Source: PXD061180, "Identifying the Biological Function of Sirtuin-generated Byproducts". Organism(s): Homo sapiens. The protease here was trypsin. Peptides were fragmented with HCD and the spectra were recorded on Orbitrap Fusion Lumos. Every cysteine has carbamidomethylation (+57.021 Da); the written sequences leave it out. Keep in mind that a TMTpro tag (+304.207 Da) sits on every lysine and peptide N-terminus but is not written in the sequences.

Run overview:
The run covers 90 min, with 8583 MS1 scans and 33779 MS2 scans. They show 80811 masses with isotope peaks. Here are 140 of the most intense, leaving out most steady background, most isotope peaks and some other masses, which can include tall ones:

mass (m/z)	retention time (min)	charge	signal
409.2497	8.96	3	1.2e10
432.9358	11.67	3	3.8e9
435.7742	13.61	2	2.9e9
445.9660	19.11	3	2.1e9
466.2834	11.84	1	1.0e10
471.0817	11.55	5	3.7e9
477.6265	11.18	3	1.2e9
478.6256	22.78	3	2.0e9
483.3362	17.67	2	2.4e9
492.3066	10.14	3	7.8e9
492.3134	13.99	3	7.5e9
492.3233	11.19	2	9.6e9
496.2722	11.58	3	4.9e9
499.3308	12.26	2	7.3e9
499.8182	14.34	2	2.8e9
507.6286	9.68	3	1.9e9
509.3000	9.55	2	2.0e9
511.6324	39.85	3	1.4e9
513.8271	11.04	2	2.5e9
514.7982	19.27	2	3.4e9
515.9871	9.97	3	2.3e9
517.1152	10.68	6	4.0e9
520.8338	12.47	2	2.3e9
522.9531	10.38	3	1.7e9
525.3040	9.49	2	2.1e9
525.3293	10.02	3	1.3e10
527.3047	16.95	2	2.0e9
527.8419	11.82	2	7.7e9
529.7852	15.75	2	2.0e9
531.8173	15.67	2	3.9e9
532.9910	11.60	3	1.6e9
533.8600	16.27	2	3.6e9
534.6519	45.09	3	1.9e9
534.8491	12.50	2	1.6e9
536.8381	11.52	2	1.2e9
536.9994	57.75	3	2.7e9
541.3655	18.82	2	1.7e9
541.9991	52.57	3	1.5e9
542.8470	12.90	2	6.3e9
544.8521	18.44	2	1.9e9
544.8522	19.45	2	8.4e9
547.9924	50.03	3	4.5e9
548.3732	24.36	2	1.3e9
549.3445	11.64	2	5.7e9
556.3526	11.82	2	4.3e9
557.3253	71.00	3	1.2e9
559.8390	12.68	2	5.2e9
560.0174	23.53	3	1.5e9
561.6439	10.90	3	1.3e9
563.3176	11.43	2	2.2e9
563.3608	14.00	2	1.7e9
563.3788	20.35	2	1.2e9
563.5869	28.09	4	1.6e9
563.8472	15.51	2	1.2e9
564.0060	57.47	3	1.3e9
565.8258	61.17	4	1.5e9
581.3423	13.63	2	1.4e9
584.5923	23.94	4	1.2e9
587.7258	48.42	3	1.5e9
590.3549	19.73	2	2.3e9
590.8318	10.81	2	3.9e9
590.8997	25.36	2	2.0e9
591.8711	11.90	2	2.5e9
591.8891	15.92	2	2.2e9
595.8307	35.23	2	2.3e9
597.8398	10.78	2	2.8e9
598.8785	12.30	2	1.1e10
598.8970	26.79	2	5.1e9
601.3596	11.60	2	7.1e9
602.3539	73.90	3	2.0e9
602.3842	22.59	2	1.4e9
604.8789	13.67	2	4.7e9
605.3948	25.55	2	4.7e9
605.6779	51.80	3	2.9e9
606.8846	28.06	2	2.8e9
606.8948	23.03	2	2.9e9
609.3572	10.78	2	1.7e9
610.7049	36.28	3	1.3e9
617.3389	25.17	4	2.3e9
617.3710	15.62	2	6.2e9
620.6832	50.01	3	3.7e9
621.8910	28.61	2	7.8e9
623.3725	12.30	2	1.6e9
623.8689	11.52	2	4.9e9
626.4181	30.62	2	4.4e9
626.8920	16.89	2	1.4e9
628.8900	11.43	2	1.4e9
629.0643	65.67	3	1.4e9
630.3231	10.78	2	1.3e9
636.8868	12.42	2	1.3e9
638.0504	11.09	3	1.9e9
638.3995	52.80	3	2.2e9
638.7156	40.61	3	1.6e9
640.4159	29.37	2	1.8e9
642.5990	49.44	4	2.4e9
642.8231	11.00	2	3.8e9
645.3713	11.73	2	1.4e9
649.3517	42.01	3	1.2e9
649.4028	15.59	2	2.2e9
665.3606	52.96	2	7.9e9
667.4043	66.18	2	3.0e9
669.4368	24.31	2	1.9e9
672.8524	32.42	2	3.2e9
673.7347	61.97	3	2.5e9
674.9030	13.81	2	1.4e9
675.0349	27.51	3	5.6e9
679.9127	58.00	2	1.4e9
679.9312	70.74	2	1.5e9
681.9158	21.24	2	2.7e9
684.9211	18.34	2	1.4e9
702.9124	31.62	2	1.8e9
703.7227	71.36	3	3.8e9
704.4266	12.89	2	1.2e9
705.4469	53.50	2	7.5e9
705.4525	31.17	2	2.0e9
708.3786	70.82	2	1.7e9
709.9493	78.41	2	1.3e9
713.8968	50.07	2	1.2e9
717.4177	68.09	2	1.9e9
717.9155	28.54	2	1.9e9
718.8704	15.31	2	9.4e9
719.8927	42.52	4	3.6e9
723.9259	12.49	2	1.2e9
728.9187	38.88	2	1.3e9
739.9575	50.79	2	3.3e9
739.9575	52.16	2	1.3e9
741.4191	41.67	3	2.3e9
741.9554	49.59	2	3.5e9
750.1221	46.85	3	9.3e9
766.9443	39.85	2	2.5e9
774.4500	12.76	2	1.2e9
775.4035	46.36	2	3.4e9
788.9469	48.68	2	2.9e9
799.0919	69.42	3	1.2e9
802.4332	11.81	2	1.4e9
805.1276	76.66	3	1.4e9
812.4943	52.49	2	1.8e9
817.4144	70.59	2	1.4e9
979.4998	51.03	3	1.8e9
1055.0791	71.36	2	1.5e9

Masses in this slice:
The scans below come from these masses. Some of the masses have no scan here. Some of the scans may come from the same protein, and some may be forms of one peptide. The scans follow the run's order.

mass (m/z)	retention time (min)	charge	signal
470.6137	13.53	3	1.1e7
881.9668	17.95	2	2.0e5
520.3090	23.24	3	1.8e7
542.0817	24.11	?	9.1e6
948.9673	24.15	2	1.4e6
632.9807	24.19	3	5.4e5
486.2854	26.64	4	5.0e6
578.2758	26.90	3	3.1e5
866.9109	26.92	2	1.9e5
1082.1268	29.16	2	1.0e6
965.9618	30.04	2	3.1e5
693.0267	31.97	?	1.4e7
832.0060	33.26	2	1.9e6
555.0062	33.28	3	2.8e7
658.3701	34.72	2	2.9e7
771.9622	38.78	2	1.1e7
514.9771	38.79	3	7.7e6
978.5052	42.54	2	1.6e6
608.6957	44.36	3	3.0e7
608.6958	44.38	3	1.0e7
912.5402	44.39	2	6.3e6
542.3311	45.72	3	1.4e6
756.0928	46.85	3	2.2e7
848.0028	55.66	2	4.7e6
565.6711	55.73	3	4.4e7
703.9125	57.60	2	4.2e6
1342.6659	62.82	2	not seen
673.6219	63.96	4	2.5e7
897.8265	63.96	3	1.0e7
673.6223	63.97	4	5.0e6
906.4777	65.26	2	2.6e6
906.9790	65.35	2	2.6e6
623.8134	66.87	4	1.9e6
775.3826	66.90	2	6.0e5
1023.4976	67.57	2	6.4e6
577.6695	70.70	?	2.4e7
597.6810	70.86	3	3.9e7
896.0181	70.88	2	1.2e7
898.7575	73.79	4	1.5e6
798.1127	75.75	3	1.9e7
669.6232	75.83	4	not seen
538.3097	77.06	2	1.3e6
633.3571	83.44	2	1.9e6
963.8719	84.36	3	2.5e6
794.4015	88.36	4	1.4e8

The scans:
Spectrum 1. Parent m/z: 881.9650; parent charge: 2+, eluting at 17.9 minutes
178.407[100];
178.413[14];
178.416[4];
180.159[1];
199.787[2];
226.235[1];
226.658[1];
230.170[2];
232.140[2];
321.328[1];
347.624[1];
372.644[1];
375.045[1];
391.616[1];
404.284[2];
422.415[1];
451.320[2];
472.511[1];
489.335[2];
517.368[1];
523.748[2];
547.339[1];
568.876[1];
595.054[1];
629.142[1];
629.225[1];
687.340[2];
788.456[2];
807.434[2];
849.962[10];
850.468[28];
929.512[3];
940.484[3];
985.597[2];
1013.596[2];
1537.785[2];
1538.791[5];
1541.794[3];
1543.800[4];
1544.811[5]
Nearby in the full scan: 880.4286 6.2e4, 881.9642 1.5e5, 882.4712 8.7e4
Ions assigned: -
Hits: no peptide assigned

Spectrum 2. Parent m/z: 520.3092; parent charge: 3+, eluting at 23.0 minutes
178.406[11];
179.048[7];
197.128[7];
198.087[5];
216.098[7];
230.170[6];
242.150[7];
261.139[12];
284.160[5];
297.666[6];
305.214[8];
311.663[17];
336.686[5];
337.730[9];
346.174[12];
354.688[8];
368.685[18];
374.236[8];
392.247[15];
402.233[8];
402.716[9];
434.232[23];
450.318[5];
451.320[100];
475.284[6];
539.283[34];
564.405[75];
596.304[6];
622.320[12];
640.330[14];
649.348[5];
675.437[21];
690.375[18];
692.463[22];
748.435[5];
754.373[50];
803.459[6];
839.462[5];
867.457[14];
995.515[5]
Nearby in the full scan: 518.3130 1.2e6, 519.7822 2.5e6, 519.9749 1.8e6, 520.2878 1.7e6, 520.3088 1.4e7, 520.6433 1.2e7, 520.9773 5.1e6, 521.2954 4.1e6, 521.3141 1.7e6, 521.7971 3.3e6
Ions assigned:
mz,ion
451.320,y1
564.405,y2
692.463,y3
392.247,b1
539.283,b2
640.330,b3
754.373,b4
867.457,b5
995.515,b6
675.437,y3-NH3
475.284,b2-CH4SO
622.320,b3-H2O
690.375,b4-CH4SO
803.459,b5-CH4SO
839.462,a5
198.087,int. TN-H2O
216.098,int. TN
242.150,int. LQ
305.214,tag ion
Hits:
1) SM(ox)TNLQIK	firm, 99%
Source protein: ATP-dependent RNA helicase DDX19A (DDX19A, Q9NUU7)

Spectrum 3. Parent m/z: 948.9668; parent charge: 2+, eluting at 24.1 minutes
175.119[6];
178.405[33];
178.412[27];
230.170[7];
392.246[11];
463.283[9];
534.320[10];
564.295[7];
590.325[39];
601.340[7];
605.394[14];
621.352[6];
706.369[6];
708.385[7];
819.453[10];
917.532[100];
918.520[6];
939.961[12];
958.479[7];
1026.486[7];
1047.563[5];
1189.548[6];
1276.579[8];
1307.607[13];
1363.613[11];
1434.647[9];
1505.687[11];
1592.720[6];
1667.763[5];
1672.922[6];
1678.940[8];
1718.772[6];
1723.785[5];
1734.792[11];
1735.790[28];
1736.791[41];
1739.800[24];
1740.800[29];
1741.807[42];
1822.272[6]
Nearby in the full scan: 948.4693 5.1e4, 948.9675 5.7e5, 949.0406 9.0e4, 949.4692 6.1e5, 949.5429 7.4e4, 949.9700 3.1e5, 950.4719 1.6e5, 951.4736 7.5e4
Ions assigned:
mz,ion
175.119,y1
590.325,y5
1026.486,y9
1189.548,y10
1276.579,y11
1363.613,y12
1434.647,y13
1505.687,y14
392.246,b1
463.283,b2
534.320,b3
621.352,b4
708.385,b5
958.479,b7
1307.607,b10
939.961,prec-H2O++
Hits:
1) SAASSYSFSDLNSTR	firm, 99%
Source protein: Emerin (EMD, P50402)

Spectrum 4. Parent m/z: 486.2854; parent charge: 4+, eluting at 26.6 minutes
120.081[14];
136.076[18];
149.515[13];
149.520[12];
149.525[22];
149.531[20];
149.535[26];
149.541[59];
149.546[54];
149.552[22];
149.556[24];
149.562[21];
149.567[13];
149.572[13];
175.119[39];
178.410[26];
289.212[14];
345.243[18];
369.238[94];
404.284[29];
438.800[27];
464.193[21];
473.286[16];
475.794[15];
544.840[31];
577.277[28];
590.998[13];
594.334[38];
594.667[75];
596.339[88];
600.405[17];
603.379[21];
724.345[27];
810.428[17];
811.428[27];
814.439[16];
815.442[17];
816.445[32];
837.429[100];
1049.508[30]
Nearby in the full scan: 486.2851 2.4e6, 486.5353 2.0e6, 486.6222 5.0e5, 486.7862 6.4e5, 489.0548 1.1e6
Ions assigned:
mz,ion
175.119,y1
464.193,y3
577.277,y4
724.345,y5
837.429,y6
1049.508,y8
369.238,b4+++
438.800,b2-NH3++
544.840,b4-NH3++
120.081,immonium F
Hits:
1) RKPDLFLCER	firm, 99%
Source protein: Importin-13 (IPO13, O94829)

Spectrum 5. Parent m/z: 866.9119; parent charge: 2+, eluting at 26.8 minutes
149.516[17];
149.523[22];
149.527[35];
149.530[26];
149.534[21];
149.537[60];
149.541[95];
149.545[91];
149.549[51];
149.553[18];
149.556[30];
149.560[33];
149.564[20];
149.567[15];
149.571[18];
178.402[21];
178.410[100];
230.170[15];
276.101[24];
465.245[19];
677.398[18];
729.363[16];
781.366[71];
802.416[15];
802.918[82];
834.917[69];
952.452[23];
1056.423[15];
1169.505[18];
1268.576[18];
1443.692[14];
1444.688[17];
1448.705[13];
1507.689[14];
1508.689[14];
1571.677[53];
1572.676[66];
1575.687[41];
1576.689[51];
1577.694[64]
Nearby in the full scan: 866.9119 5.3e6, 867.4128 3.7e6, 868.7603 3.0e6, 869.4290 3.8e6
Ions assigned:
mz,ion
276.101,y2
781.366,y6
1056.423,y8
1169.505,y9
1268.576,y10
465.245,b1
677.398,b3
952.452,b5
729.363,b9++
Hits:
1) CVICDSYVRPC	firm, 99%
Source protein: PHD finger-like domain-containing protein 5A (PHF5A, Q7RTV0)

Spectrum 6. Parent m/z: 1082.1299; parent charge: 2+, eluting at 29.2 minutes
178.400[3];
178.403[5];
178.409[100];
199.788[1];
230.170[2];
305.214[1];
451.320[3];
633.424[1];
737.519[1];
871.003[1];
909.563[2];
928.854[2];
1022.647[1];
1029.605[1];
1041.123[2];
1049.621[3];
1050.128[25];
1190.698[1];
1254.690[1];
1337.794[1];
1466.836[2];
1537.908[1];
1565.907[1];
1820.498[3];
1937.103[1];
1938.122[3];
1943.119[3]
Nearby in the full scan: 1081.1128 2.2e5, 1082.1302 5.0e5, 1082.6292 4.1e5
Ions assigned:
mz,ion
451.320,y1
1254.690,y8
737.519,b1
909.563,b3
1022.647,b4
1337.794,b7
1466.836,b8
1565.907,b9
633.424,y3-CH4SO
1190.698,y8-CH4SO
1537.908,a9
1050.128,prec-CH4SO++
305.214,tag ion
Hits:
1) KGDLSVEEVM(ox)K	good, 90%
Source protein: Uncharacterized protein KIAA1143 (KIAA1143, Q96AT1)

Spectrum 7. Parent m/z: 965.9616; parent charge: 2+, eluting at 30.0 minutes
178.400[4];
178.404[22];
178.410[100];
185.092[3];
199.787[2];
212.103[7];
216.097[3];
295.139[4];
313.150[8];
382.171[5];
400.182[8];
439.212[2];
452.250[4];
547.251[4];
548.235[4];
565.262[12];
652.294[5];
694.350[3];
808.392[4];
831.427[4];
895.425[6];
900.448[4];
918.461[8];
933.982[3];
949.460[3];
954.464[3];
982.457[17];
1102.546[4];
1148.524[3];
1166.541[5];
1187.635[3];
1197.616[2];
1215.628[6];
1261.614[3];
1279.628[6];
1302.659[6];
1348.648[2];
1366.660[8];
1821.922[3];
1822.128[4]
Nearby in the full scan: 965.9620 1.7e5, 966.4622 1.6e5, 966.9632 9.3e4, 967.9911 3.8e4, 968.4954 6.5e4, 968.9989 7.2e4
Ions assigned:
mz,ion
565.262,y5
652.294,y6
949.460,y9
452.250,b1
694.350,b3
808.392,b4
895.425,b5
982.457,b6
1166.541,b8
1279.628,b9
1366.660,b10
547.251,y5-H2O
548.235,y5-NH3
831.427,b5-CH4SO
918.461,b6-CH4SO
1102.546,b8-CH4SO
1148.524,b8-H2O
1215.628,b9-CH4SO
1261.614,b9-H2O
1302.659,b10-CH4SO
1348.648,b10-H2O
954.464,a6
295.139,int. PNT-H2O
313.150,int. PNT
400.182,int. SPNT
Hits:
1) M(ox)QNNSSPSISPNTSF	firm, 99%
Source protein: 5'-3' exoribonuclease 2 (XRN2, Q9H0D6)

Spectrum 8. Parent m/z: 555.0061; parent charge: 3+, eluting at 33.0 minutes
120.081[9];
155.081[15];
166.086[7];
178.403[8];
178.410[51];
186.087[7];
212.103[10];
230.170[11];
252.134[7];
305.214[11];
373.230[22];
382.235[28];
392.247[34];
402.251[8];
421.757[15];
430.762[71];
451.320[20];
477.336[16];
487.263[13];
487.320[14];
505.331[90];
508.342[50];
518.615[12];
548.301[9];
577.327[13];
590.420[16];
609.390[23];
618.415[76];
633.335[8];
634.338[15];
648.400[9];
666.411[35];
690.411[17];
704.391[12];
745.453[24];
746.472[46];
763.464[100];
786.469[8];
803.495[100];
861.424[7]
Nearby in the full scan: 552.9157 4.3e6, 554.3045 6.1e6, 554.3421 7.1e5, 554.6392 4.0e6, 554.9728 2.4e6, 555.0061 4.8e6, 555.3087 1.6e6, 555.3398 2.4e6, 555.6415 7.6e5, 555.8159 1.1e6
Ions assigned:
mz,ion
451.320,y1
508.342,y2
609.390,y3
666.411,y4
763.464,y5
382.235,y5++
430.762,y6++
392.247,b1
505.331,b2
618.415,b3
746.472,b4
803.495,b5
648.400,y4-H2O
745.453,y5-H2O
373.230,y5-H2O++
421.757,y6-H2O++
487.320,b2-H2O
786.469,b5-NH3
477.336,a2
590.420,a3
155.081,int. GP
186.087,int. QG
252.134,int. GPP
305.214,tag ion
Hits:
1) SLIQGPPGTGK	firm, 99%
Source protein: Regulator of nonsense transcripts 1 (UPF1, Q92900)

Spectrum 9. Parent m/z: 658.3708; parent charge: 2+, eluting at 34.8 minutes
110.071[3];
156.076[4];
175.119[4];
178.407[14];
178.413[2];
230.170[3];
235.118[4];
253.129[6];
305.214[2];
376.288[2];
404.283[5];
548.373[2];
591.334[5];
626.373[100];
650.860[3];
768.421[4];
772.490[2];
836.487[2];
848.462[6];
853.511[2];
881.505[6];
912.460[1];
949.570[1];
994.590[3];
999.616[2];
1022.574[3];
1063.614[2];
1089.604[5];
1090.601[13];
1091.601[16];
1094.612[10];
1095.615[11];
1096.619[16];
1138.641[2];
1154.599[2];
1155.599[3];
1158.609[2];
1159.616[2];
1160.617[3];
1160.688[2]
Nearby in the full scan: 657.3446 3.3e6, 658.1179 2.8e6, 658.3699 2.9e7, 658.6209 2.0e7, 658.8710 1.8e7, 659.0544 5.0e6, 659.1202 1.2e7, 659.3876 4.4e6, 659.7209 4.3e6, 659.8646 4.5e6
Ions assigned:
mz,ion
175.119,y1
912.460,y8
404.283,b1
768.421,b5
881.505,b6
994.590,b7
848.462,y8-CH4SO
376.288,a1
853.511,a6
626.373,prec-CH4SO++
305.214,tag ion
Hits:
1) VSYGGLLM(ox)R	tentative, 55%
Source protein: DNA-directed RNA polymerases I, II, and III subunit RPABC3 (POLR2H, P52434), if the peptide is right

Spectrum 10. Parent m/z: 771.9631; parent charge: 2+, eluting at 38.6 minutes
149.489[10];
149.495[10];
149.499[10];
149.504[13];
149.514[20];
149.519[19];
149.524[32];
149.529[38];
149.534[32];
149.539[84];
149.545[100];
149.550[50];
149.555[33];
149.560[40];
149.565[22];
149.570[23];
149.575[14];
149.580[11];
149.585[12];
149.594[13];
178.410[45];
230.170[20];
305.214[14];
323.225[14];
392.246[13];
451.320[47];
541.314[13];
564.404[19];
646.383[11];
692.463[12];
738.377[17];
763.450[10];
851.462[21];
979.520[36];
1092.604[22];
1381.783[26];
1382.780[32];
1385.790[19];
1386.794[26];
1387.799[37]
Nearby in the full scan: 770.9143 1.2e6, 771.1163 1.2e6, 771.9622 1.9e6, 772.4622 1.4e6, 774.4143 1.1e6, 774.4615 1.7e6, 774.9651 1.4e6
Against scan 2, this peptide measures about 15.99 Da lighter. Shared peaks include scan 2's b1, y1, y2 and y3. Shifted by that mass: that scan's b4 to 738.377, b5 to 851.462, b6 to 979.520.
Ions assigned:
mz,ion
451.320,y1
564.404,y2
692.463,y3
392.246,b1
738.377,b4
851.462,b5
979.520,b6
1092.604,b7
763.450,prec-NH3++
305.214,tag ion
Hits:
1) SMTNLQIK	firm, 99%
Source protein: ATP-dependent RNA helicase DDX19A (DDX19A, Q9NUU7)

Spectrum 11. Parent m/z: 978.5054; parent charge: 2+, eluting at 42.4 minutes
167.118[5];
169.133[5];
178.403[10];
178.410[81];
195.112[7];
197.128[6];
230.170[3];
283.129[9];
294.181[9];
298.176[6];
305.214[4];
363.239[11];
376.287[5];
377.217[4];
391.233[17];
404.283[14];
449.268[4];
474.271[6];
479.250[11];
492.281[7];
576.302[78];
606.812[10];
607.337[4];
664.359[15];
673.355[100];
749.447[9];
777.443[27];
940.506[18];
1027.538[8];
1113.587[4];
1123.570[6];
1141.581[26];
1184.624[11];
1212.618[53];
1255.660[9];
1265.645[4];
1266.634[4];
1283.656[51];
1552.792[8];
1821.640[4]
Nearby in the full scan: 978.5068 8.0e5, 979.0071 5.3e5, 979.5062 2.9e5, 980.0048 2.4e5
Ions assigned:
mz,ion
283.129,y2
479.250,y4
576.302,y5
673.355,y6
449.268,b2
607.337,b4
664.359,b5
777.443,b6
940.506,b7
1027.538,b8
1141.581,b9
1212.618,b10
1283.656,b11
1123.570,b9-H2O
1265.645,b11-H2O
1266.634,b11-NH3
749.447,a6
1113.587,a9
1184.624,a10
1255.660,a11
167.118,int. PP-CO
169.133,int. PV-CO
195.112,int. PP
197.128,int. PV
294.181,int. PPV
298.176,int. PVT
391.233,int. PPPV
492.281,int. PPPVT
305.214,tag ion
Hits:
1) GSGTGIYSNAAPPPVTY	firm, 99%
Source protein: 5'-3' exoribonuclease 2 (XRN2, Q9H0D6)

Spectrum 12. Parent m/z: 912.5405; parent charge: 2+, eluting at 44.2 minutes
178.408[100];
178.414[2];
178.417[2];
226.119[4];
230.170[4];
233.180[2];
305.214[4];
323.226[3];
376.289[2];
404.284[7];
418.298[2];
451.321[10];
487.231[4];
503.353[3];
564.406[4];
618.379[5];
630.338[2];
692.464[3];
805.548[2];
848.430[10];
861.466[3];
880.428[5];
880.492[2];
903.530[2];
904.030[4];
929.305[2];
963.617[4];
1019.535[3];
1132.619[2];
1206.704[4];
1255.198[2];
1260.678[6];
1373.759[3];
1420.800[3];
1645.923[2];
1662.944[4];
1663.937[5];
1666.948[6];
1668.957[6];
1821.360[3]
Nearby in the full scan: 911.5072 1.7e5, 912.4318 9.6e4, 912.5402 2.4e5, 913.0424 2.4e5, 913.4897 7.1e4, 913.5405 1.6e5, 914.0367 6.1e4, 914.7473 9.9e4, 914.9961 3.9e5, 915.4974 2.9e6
Ions assigned:
mz,ion
451.321,y1
564.406,y2
692.464,y3
805.548,y4
963.617,y6
1206.704,y8
1420.800,y10
404.284,b1
503.353,b2
618.379,b3
861.466,b5
1019.535,b7
1132.619,b8
1260.678,b9
1373.759,b10
376.289,a1
903.530,prec-H2O++
904.030,prec-NH3++
305.214,tag ion
Hits:
1) VVDNEGTLQLK	firm, 99%
Source protein: WD repeat-containing protein 13 (WDR13, Q9H1Z4)

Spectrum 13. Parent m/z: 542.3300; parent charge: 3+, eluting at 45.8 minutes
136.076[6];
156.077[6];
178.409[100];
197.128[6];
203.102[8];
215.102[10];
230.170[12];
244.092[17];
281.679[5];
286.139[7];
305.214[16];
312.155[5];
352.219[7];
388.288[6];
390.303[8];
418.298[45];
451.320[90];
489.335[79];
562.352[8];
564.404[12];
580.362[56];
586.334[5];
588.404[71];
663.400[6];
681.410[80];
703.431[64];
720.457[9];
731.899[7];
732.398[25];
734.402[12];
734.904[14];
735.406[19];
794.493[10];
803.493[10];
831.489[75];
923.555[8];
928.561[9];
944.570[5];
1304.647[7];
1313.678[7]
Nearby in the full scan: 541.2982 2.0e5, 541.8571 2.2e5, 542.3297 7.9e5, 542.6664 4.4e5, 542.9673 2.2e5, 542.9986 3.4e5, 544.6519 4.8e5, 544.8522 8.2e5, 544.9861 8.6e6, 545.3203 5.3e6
Ions assigned:
mz,ion
451.320,y1
580.362,y2
681.410,y3
794.493,y4
418.298,b1
489.335,b2
588.404,b3
703.431,b4
831.489,b5
944.570,b6
562.352,y2-H2O
281.679,y2-H2O++
663.400,y3-H2O
390.303,a1
803.493,a5
215.102,int. VD
244.092,int. DQ
286.139,int. AVD
305.214,tag ion
Hits:
1) IAVDQLTEK	firm, 99%
Source protein: Regulator of nonsense transcripts 1 (UPF1, Q92900)

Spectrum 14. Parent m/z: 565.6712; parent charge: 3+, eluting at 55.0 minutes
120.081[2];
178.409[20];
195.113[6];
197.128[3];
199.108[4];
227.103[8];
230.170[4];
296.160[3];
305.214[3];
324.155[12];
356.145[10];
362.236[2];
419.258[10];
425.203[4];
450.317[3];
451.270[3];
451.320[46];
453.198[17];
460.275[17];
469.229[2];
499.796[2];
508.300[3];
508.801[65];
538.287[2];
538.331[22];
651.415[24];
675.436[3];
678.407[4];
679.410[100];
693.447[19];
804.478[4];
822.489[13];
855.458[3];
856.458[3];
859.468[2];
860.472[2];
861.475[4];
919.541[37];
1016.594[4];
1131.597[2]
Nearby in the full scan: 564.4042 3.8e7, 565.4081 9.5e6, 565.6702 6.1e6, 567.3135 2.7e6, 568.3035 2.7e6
Ions assigned:
mz,ion
451.320,y1
693.447,y3
822.489,y4
919.541,y5
460.275,y5++
1016.594,y6
508.801,y6++
362.236,b1
419.258,b2
679.410,b4
1131.597,b8
675.436,y3-H2O
804.478,y4-H2O
451.270,y5-H2O++
499.796,y6-H2O++
538.331,a3
651.415,a4
195.113,int. PP
199.108,int. PE-CO
227.103,int. PE
324.155,int. PPE
356.145,int. PEE
453.198,int. PPEE
469.229,int. PEEI
120.081,immonium F
305.214,tag ion
Hits:
1) GGFLPPEEIK	firm, 99%
Source protein: 5'-3' exoribonuclease 2 (XRN2, Q9H0D6)

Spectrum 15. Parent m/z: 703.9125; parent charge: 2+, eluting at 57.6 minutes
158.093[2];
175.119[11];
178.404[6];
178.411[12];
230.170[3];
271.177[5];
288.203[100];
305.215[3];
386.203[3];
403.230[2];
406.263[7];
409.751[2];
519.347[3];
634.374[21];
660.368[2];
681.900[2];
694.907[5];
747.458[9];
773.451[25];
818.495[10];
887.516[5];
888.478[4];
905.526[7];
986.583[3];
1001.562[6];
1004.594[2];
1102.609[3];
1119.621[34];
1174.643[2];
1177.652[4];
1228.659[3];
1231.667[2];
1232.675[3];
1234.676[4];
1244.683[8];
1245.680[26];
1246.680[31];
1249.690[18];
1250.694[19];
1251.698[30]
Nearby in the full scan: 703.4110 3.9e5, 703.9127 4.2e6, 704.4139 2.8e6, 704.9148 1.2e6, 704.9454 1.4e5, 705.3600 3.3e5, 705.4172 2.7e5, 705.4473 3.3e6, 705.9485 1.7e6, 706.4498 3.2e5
Ions assigned:
mz,ion
175.119,y1
288.203,y2
403.230,y3
660.368,y6
773.451,y7
888.478,y8
1001.562,y9
406.263,b1
519.347,b2
634.374,b3
747.458,b4
818.495,b5
905.526,b6
1004.594,b7
1119.621,b8
158.093,y1-NH3
271.177,y2-NH3
386.203,y3-NH3
887.516,b6-H2O
986.583,b7-H2O
694.907,prec-H2O++
305.215,tag ion
Hits:
1) TLDLASVDLR	firm, 99%
Source protein: Cerebral dopamine neurotrophic factor (CDNF, Q49AH0)

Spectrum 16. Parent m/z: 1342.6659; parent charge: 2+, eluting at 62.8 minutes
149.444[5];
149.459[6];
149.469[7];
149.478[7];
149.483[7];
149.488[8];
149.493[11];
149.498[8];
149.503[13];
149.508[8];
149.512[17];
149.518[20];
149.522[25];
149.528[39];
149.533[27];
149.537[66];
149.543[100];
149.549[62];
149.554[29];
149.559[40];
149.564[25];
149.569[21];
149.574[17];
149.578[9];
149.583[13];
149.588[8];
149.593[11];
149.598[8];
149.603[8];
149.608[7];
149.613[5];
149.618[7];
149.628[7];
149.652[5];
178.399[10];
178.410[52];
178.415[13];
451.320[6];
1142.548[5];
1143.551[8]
Ions assigned:
mz,ion
451.320,y1
1142.548,b7
1143.551,b7 iso1
Hits:
1) FDSNCITPGTEFM(ox)DNLAK	tentative, 60%
Source protein: 5'-3' exoribonuclease 2 (XRN2, Q9H0D6), if the peptide is right

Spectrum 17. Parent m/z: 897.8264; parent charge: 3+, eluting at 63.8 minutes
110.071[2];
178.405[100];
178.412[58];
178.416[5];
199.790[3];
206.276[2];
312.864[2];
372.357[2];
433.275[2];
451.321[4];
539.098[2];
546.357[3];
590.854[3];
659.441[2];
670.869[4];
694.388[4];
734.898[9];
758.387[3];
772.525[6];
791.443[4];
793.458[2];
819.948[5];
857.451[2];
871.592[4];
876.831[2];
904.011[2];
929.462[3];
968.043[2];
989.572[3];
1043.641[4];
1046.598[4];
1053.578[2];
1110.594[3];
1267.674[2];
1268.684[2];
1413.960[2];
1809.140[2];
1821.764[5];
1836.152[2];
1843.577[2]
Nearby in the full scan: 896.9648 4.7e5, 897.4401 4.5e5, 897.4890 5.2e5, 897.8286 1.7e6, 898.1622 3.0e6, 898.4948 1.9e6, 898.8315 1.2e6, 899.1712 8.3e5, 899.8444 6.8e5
Ions assigned:
mz,ion
451.321,y1
758.387,y3
857.451,y4
1053.578,y6
1110.594,y7
433.275,b1
546.357,b2
659.441,b3
772.525,b4
871.592,b5
1043.641,b7
590.854,b8++
670.869,b9++
734.898,b10++
791.443,b11++
819.948,b12++
694.388,y3-CH4SO
793.458,y4-CH4SO
989.572,y6-CH4SO
1046.598,y7-CH4SO
110.071,immonium H
Hits:
1) QLILVGDHCQLGPVVM(ox)CK	firm, 99%
Source protein: Regulator of nonsense transcripts 1 (UPF1, Q92900)

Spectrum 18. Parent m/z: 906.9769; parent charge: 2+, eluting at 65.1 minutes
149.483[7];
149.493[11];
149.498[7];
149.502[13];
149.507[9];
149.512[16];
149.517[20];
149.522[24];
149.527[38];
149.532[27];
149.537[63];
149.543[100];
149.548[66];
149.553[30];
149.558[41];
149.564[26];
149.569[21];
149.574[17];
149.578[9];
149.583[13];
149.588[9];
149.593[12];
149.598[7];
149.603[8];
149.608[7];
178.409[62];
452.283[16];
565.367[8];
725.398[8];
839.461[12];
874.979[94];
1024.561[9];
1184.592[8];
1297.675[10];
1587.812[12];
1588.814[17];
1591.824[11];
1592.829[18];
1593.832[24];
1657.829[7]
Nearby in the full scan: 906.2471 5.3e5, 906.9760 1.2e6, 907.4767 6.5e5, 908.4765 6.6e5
Ions assigned: -
Hits: none found

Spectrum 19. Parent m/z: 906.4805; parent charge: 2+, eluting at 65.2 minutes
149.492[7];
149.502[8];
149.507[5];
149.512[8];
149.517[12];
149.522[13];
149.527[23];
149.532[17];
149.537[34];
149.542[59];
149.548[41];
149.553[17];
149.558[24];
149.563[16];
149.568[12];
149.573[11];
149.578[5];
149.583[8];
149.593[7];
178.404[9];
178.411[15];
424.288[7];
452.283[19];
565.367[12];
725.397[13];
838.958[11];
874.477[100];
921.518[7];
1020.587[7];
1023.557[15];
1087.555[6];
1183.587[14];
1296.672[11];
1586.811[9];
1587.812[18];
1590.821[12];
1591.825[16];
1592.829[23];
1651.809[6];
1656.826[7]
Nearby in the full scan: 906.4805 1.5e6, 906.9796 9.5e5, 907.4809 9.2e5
Ions assigned:
mz,ion
1087.555,y10
452.283,b1
565.367,b2
725.397,b3
921.518,b5
1020.587,b6
1023.557,y10-CH4SO
1183.587,y11-CH4SO
1296.672,y12-CH4SO
424.288,a1
874.477,prec-CH4SO++
Hits:
1) FICPVVGLEM(ox)NGR	good, 90%
Source protein: Replication termination factor 2 (RTF2, Q9BY42)

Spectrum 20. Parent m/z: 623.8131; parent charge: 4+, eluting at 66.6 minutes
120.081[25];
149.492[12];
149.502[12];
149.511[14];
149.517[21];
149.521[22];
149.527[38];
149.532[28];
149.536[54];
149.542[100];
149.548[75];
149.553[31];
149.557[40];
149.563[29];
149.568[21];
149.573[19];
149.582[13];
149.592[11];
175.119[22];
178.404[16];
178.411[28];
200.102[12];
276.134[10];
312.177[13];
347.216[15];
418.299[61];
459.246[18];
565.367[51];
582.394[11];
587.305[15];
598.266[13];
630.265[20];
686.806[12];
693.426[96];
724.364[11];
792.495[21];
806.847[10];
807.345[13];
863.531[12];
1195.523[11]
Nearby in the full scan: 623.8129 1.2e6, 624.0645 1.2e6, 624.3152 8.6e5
Ions assigned:
mz,ion
175.119,y1
312.177,y2
459.246,y3
587.305,y4
724.364,y5
630.265,y10++
686.806,y11++
418.299,b1
565.367,b2
693.426,b3
792.495,b4
863.531,b5
1195.523,y10-CH4SO
598.266,y10-CH4SO++
806.847,y13-NH3++
120.081,immonium F
807.345,y13-NH3++ iso1
Hits:
1) IFQVAQELSGEDM(ox)HQFHR	firm, 99%
Source protein: Translin-associated protein X (TSNAX, Q99598)

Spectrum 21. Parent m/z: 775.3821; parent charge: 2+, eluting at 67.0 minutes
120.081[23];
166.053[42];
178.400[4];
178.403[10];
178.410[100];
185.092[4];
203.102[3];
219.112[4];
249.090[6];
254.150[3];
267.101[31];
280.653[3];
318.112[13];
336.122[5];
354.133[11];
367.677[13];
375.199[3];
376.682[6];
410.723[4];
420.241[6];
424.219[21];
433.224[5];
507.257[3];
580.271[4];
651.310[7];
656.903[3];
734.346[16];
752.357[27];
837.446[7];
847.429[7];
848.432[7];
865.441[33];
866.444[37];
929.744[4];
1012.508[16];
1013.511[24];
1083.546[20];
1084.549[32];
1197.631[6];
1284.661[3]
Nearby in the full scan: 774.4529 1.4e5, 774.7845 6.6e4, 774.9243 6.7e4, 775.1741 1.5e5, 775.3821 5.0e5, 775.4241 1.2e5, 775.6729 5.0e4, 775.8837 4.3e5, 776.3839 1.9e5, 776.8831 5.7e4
Ions assigned:
mz,ion
166.053,y1
267.101,y2
354.133,y3
420.241,b1
580.271,b2
651.310,b3
752.357,b4
865.441,b5
1012.508,b6
1083.546,b7
203.102,y2-CH4SO
249.090,y2-H2O
336.122,y3-H2O
734.346,b4-H2O
847.429,b5-H2O
837.446,a5
219.112,int. FA
120.081,immonium F
848.432,b5-H2O iso1
Hits:
1) DCATIFALSTM(ox)	firm, 99%
Source protein: Atlastin-3 (ATL3, Q6DD88)

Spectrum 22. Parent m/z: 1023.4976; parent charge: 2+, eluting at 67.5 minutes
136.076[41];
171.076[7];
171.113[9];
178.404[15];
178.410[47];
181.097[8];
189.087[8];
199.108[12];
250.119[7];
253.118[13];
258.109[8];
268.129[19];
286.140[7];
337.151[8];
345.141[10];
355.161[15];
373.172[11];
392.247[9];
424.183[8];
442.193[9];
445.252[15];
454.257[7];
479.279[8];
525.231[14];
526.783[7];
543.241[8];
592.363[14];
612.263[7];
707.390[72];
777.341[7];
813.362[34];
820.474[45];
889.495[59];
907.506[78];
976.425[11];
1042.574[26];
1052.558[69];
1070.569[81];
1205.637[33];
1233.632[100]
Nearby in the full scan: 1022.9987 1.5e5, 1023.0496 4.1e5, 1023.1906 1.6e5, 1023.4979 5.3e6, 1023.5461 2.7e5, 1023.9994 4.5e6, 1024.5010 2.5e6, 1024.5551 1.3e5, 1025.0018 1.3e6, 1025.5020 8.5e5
Ions assigned:
mz,ion
253.118,y2
813.362,y8
976.425,y9
392.247,b1
479.279,b2
592.363,b3
707.390,b4
820.474,b5
907.506,b6
1070.569,b7
1233.632,b8
889.495,b6-H2O
1052.558,b7-H2O
1042.574,a7
1205.637,a8
171.076,int. TS-H2O
171.113,int. PT-CO
181.097,int. PT-H2O
189.087,int. TS
199.108,int. PT
268.129,int. PTS-H2O
286.140,int. PTS
373.172,int. PTSS
525.231,int. YYPT
136.076,immonium Y
Hits:
1) SSLDLSYYPTSSSTSF	firm, 99%
Source protein: Emerin (EMD, P50402)

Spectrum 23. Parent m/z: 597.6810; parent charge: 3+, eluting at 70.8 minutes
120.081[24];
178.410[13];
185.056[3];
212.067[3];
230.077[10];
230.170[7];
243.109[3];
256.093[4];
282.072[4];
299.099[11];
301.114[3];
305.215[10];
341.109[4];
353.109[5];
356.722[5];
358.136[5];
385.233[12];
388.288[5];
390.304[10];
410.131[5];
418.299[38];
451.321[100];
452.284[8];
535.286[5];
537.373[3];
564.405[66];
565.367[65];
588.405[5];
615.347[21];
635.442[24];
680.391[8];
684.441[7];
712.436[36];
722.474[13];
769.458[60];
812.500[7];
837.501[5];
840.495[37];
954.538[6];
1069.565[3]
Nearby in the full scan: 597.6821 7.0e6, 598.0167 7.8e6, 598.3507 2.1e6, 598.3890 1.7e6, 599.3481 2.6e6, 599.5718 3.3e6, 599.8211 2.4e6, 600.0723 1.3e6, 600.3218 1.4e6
Ions assigned:
mz,ion
451.321,y1
564.405,y2
635.442,y3
722.474,y4
837.501,y5
418.299,b1
565.367,b2
712.436,b3
769.458,b4
840.495,b5
954.538,b6
1069.565,b7
390.304,a1
537.373,a2
684.441,a3
812.500,a5
230.077,int. ND
243.109,int. GAN
301.114,int. AND
358.136,int. GAND
120.081,immonium F
305.215,tag ion
Hits:
1) IFFGANDSALK	firm, 99%
Source protein: Isoamyl acetate-hydrolyzing esterase 1 homolog (IAH1, Q2TAA2)

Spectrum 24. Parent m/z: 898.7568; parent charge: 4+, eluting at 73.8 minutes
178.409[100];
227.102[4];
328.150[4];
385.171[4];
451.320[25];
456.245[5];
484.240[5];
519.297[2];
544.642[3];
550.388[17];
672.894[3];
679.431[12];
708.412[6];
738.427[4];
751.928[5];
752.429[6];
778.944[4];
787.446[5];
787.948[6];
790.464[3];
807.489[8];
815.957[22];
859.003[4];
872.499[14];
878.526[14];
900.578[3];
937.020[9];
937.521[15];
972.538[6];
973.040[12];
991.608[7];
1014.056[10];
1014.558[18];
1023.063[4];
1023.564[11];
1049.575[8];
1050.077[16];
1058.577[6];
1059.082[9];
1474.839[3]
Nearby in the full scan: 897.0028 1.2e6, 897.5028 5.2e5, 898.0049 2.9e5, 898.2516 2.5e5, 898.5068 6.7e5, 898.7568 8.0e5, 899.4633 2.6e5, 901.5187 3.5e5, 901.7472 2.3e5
Ions assigned:
mz,ion
451.320,y1
550.388,y2
679.431,y3
807.489,y4
878.526,y5
991.608,y6
1474.839,y11
900.578,b2
672.894,b6++
708.412,b7++
751.928,b8++
787.446,b9++
815.957,b10++
872.499,b11++
937.020,b12++
972.538,b13++
1023.063,b14++
1058.577,b15++
790.464,y4-NH3
1014.056,b14-H2O++
1014.558,b14-NH3++
1049.575,b15-H2O++
1050.077,b15-NH3++
227.102,int. PE
328.150,int. PET
385.171,int. PETG
484.240,int. PETGV
752.429,b8++ iso1
787.948,b9++ iso1
937.521,b12++ iso1
973.040,b13++ iso1
1023.564,b14++ iso1
1059.082,b15++ iso1
Hits:
1) YKPEFAASAGIEATAPETGVIAQEVK isolated at M+2	firm, 99%
Source protein: Myelin regulatory factor (MYRF, Q9Y2G1)

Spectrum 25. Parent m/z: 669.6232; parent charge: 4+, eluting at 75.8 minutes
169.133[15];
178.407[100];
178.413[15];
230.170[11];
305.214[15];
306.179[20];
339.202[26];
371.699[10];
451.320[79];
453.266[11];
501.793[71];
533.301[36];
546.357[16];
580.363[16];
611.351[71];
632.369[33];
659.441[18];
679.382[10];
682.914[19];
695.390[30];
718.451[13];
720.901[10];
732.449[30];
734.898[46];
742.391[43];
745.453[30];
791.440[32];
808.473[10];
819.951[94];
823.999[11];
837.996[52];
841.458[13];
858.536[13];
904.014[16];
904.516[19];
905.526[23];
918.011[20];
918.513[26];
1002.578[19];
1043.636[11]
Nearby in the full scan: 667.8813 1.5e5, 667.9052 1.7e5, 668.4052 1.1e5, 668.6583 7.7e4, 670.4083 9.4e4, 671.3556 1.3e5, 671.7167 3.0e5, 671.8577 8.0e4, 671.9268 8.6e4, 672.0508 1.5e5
Compared with scan 17, this peptide measures about 15.99 Da lighter. The peaks in common include scan 17's b2, b3, b7, b10++, b11++, b12++ and y1. Shifted by that mass: scan 17's y3 to 742.391, y4 to 841.458.
Ions assigned:
mz,ion
451.320,y1
611.351,y2
306.179,y2++
742.391,y3
371.699,y3++
841.458,y4
546.357,b2
659.441,b3
1043.636,b7
734.898,b10++
791.440,b11++
819.951,b12++
918.011,b14++
305.214,tag ion
918.513,b14++ iso1
Hits:
1) QLILVGDHCQLGPVVMCK	firm, 99%
Source protein: Regulator of nonsense transcripts 1 (UPF1, Q92900)

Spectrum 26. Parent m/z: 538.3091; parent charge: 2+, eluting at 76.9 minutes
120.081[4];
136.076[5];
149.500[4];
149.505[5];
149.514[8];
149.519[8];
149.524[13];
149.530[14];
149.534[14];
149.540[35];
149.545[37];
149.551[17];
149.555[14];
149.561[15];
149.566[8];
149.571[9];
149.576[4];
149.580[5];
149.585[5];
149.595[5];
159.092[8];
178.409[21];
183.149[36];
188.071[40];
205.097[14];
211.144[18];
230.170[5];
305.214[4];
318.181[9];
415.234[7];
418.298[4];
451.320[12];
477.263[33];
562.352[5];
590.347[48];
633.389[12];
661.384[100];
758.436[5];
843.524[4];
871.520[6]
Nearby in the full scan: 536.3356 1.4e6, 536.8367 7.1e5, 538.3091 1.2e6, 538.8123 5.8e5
Ions assigned:
mz,ion
205.097,y1
318.181,y2
415.234,y3
477.263,b2
590.347,b3
661.384,b4
758.436,b5
871.520,b6
562.352,a3
633.389,a4
843.524,a6
159.092,immonium W
305.214,tag ion
Hits:
1) GDLAPLW	good, 95%
Source protein: Regulator of nonsense transcripts 1 (UPF1, Q92900)

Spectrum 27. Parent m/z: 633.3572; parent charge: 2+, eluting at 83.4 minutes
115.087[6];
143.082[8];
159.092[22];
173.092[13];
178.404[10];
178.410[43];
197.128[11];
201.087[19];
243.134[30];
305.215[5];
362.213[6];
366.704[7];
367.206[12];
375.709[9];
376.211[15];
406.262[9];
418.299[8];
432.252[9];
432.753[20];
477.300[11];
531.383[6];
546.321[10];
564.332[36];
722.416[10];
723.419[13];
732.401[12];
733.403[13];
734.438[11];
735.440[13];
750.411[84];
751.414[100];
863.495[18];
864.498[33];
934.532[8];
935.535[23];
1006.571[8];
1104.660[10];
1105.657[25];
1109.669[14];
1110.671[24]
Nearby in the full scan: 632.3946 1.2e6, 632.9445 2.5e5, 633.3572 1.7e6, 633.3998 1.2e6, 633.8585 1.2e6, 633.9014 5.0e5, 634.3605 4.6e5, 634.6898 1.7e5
Ions assigned:
mz,ion
406.262,b1
477.300,b2
564.332,b3
750.411,b4
863.495,b5
934.532,b6
243.134,y2-H2O
546.321,b3-H2O
732.401,b4-H2O
722.416,a4
159.092,immonium W
305.215,tag ion
Hits:
1) TASWLAAEL	firm, 99%
Source protein: ATP-dependent RNA helicase DDX19A (DDX19A, Q9NUU7) (or a close relative)

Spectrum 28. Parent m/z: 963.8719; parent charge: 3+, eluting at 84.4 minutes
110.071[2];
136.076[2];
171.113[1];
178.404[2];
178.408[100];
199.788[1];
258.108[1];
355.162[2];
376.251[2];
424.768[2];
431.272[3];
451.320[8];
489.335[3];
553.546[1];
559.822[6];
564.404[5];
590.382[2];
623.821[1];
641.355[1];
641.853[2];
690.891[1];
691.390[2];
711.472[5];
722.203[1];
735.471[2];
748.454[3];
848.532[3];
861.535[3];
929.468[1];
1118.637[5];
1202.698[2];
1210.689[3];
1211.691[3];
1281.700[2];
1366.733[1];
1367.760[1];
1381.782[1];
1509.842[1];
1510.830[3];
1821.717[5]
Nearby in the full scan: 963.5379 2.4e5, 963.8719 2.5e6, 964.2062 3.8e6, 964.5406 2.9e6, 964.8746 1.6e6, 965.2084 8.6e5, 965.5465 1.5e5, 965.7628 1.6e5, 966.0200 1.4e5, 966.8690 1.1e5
Ions assigned:
mz,ion
451.320,y1
564.404,y2
711.472,y3
848.532,y4
424.768,y4++
1210.689,y7
376.251,b1
489.335,b2
590.382,b3
748.454,b5
861.535,b6
1118.637,b8
1281.700,b9
110.071,immonium H
136.076,immonium Y
1211.691,y7 iso1
Hits:
1) AITTGLQEYVEAVSFQHFIK	firm, 99%
Source protein: Translin-associated protein X (TSNAX, Q99598)

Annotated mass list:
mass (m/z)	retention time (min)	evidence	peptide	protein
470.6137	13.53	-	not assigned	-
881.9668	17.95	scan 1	not assigned	-
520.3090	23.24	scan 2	SM(ox)TNLQIK	DDX19A
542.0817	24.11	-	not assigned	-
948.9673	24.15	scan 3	SAASSYSFSDLNSTR	EMD
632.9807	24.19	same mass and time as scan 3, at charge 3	SAASSYSFSDLNSTR	EMD
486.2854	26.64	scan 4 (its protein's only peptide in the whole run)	RKPDLFLCER	IPO13 (rests on one peptide)
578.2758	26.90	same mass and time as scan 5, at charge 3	CVICDSYVRPC	PHF5A
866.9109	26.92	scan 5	CVICDSYVRPC	PHF5A
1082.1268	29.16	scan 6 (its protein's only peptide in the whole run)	KGDLSVEEVM(ox)K	KIAA1143 (rests on one peptide)
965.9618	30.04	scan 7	M(ox)QNNSSPSISPNTSF	XRN2
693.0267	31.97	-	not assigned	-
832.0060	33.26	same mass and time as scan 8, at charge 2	SLIQGPPGTGK	UPF1
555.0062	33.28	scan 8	SLIQGPPGTGK	UPF1
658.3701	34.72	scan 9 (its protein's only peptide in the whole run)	VSYGGLLM(ox)R (uncertain)	POLR2H, if the peptide is right (rests on one peptide)
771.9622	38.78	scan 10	SMTNLQIK	DDX19A
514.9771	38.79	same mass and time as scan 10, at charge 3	SMTNLQIK	DDX19A
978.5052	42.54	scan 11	GSGTGIYSNAAPPPVTY	XRN2
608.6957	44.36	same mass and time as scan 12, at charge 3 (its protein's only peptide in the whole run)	VVDNEGTLQLK	WDR13 (rests on one peptide)
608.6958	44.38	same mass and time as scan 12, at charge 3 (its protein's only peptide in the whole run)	VVDNEGTLQLK	WDR13 (rests on one peptide)
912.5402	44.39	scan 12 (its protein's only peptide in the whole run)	VVDNEGTLQLK	WDR13 (rests on one peptide)
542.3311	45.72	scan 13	IAVDQLTEK	UPF1
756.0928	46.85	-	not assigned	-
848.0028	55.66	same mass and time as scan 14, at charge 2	GGFLPPEEIK	XRN2
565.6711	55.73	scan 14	GGFLPPEEIK	XRN2
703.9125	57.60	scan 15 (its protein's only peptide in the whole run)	TLDLASVDLR	CDNF (rests on one peptide)
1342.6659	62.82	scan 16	FDSNCITPGTEFM(ox)DNLAK (uncertain)	XRN2, if the peptide is right
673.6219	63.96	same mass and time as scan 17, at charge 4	QLILVGDHCQLGPVVM(ox)CK	UPF1
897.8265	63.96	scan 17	QLILVGDHCQLGPVVM(ox)CK	UPF1
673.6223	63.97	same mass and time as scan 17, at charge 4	QLILVGDHCQLGPVVM(ox)CK	UPF1
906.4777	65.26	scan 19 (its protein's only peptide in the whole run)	FICPVVGLEM(ox)NGR	RTF2 (rests on one peptide)
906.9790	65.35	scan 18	not assigned	-
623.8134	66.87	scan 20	IFQVAQELSGEDM(ox)HQFHR	TSNAX
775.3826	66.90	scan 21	DCATIFALSTM(ox)	ATL3
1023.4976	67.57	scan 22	SSLDLSYYPTSSSTSF	EMD
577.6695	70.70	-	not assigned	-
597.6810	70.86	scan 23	IFFGANDSALK	IAH1
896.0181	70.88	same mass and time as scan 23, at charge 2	IFFGANDSALK	IAH1
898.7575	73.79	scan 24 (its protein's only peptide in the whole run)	YKPEFAASAGIEATAPETGVIAQEVK isolated at M+2	MYRF (rests on one peptide)
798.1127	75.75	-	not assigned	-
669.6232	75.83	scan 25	QLILVGDHCQLGPVVMCK	UPF1
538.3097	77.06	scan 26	GDLAPLW	UPF1
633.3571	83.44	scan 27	TASWLAAEL	DDX19A (or a close relative)
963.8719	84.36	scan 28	AITTGLQEYVEAVSFQHFIK	TSNAX
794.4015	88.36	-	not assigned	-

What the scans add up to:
- Scans 2, 10 and 27: 2 peptides of ATP-dependent RNA helicase DDX19A (DDX19A, Q9NUU7). These scans cover residues 19-26 and 344-352 of its 478 residues. 1 of the peptides could also come from a close relative.
- Scans 3 and 22: 2 peptides of Emerin (EMD, P50402). These scans cover residues 54-68 and 175-190 of its 254 residues.
- Scans 7, 11 and 14: 3 peptides of 5'-3' exoribonuclease 2 (XRN2, Q9H0D6). These scans cover residues 143-152, 466-480 and 825-841 of its 950 residues. Scan 16 may belong here too.
- Scans 8, 13, 17, 25 and 26: 4 peptides of Regulator of nonsense transcripts 1 (UPF1, Q92900). These scans cover residues 379-385, 499-509, 536-544 and 667-684 of its 1129 residues.
- Scans 20 and 28: 2 peptides of Translin-associated protein X (TSNAX, Q99598). These scans cover residues 101-138 of its 290 residues.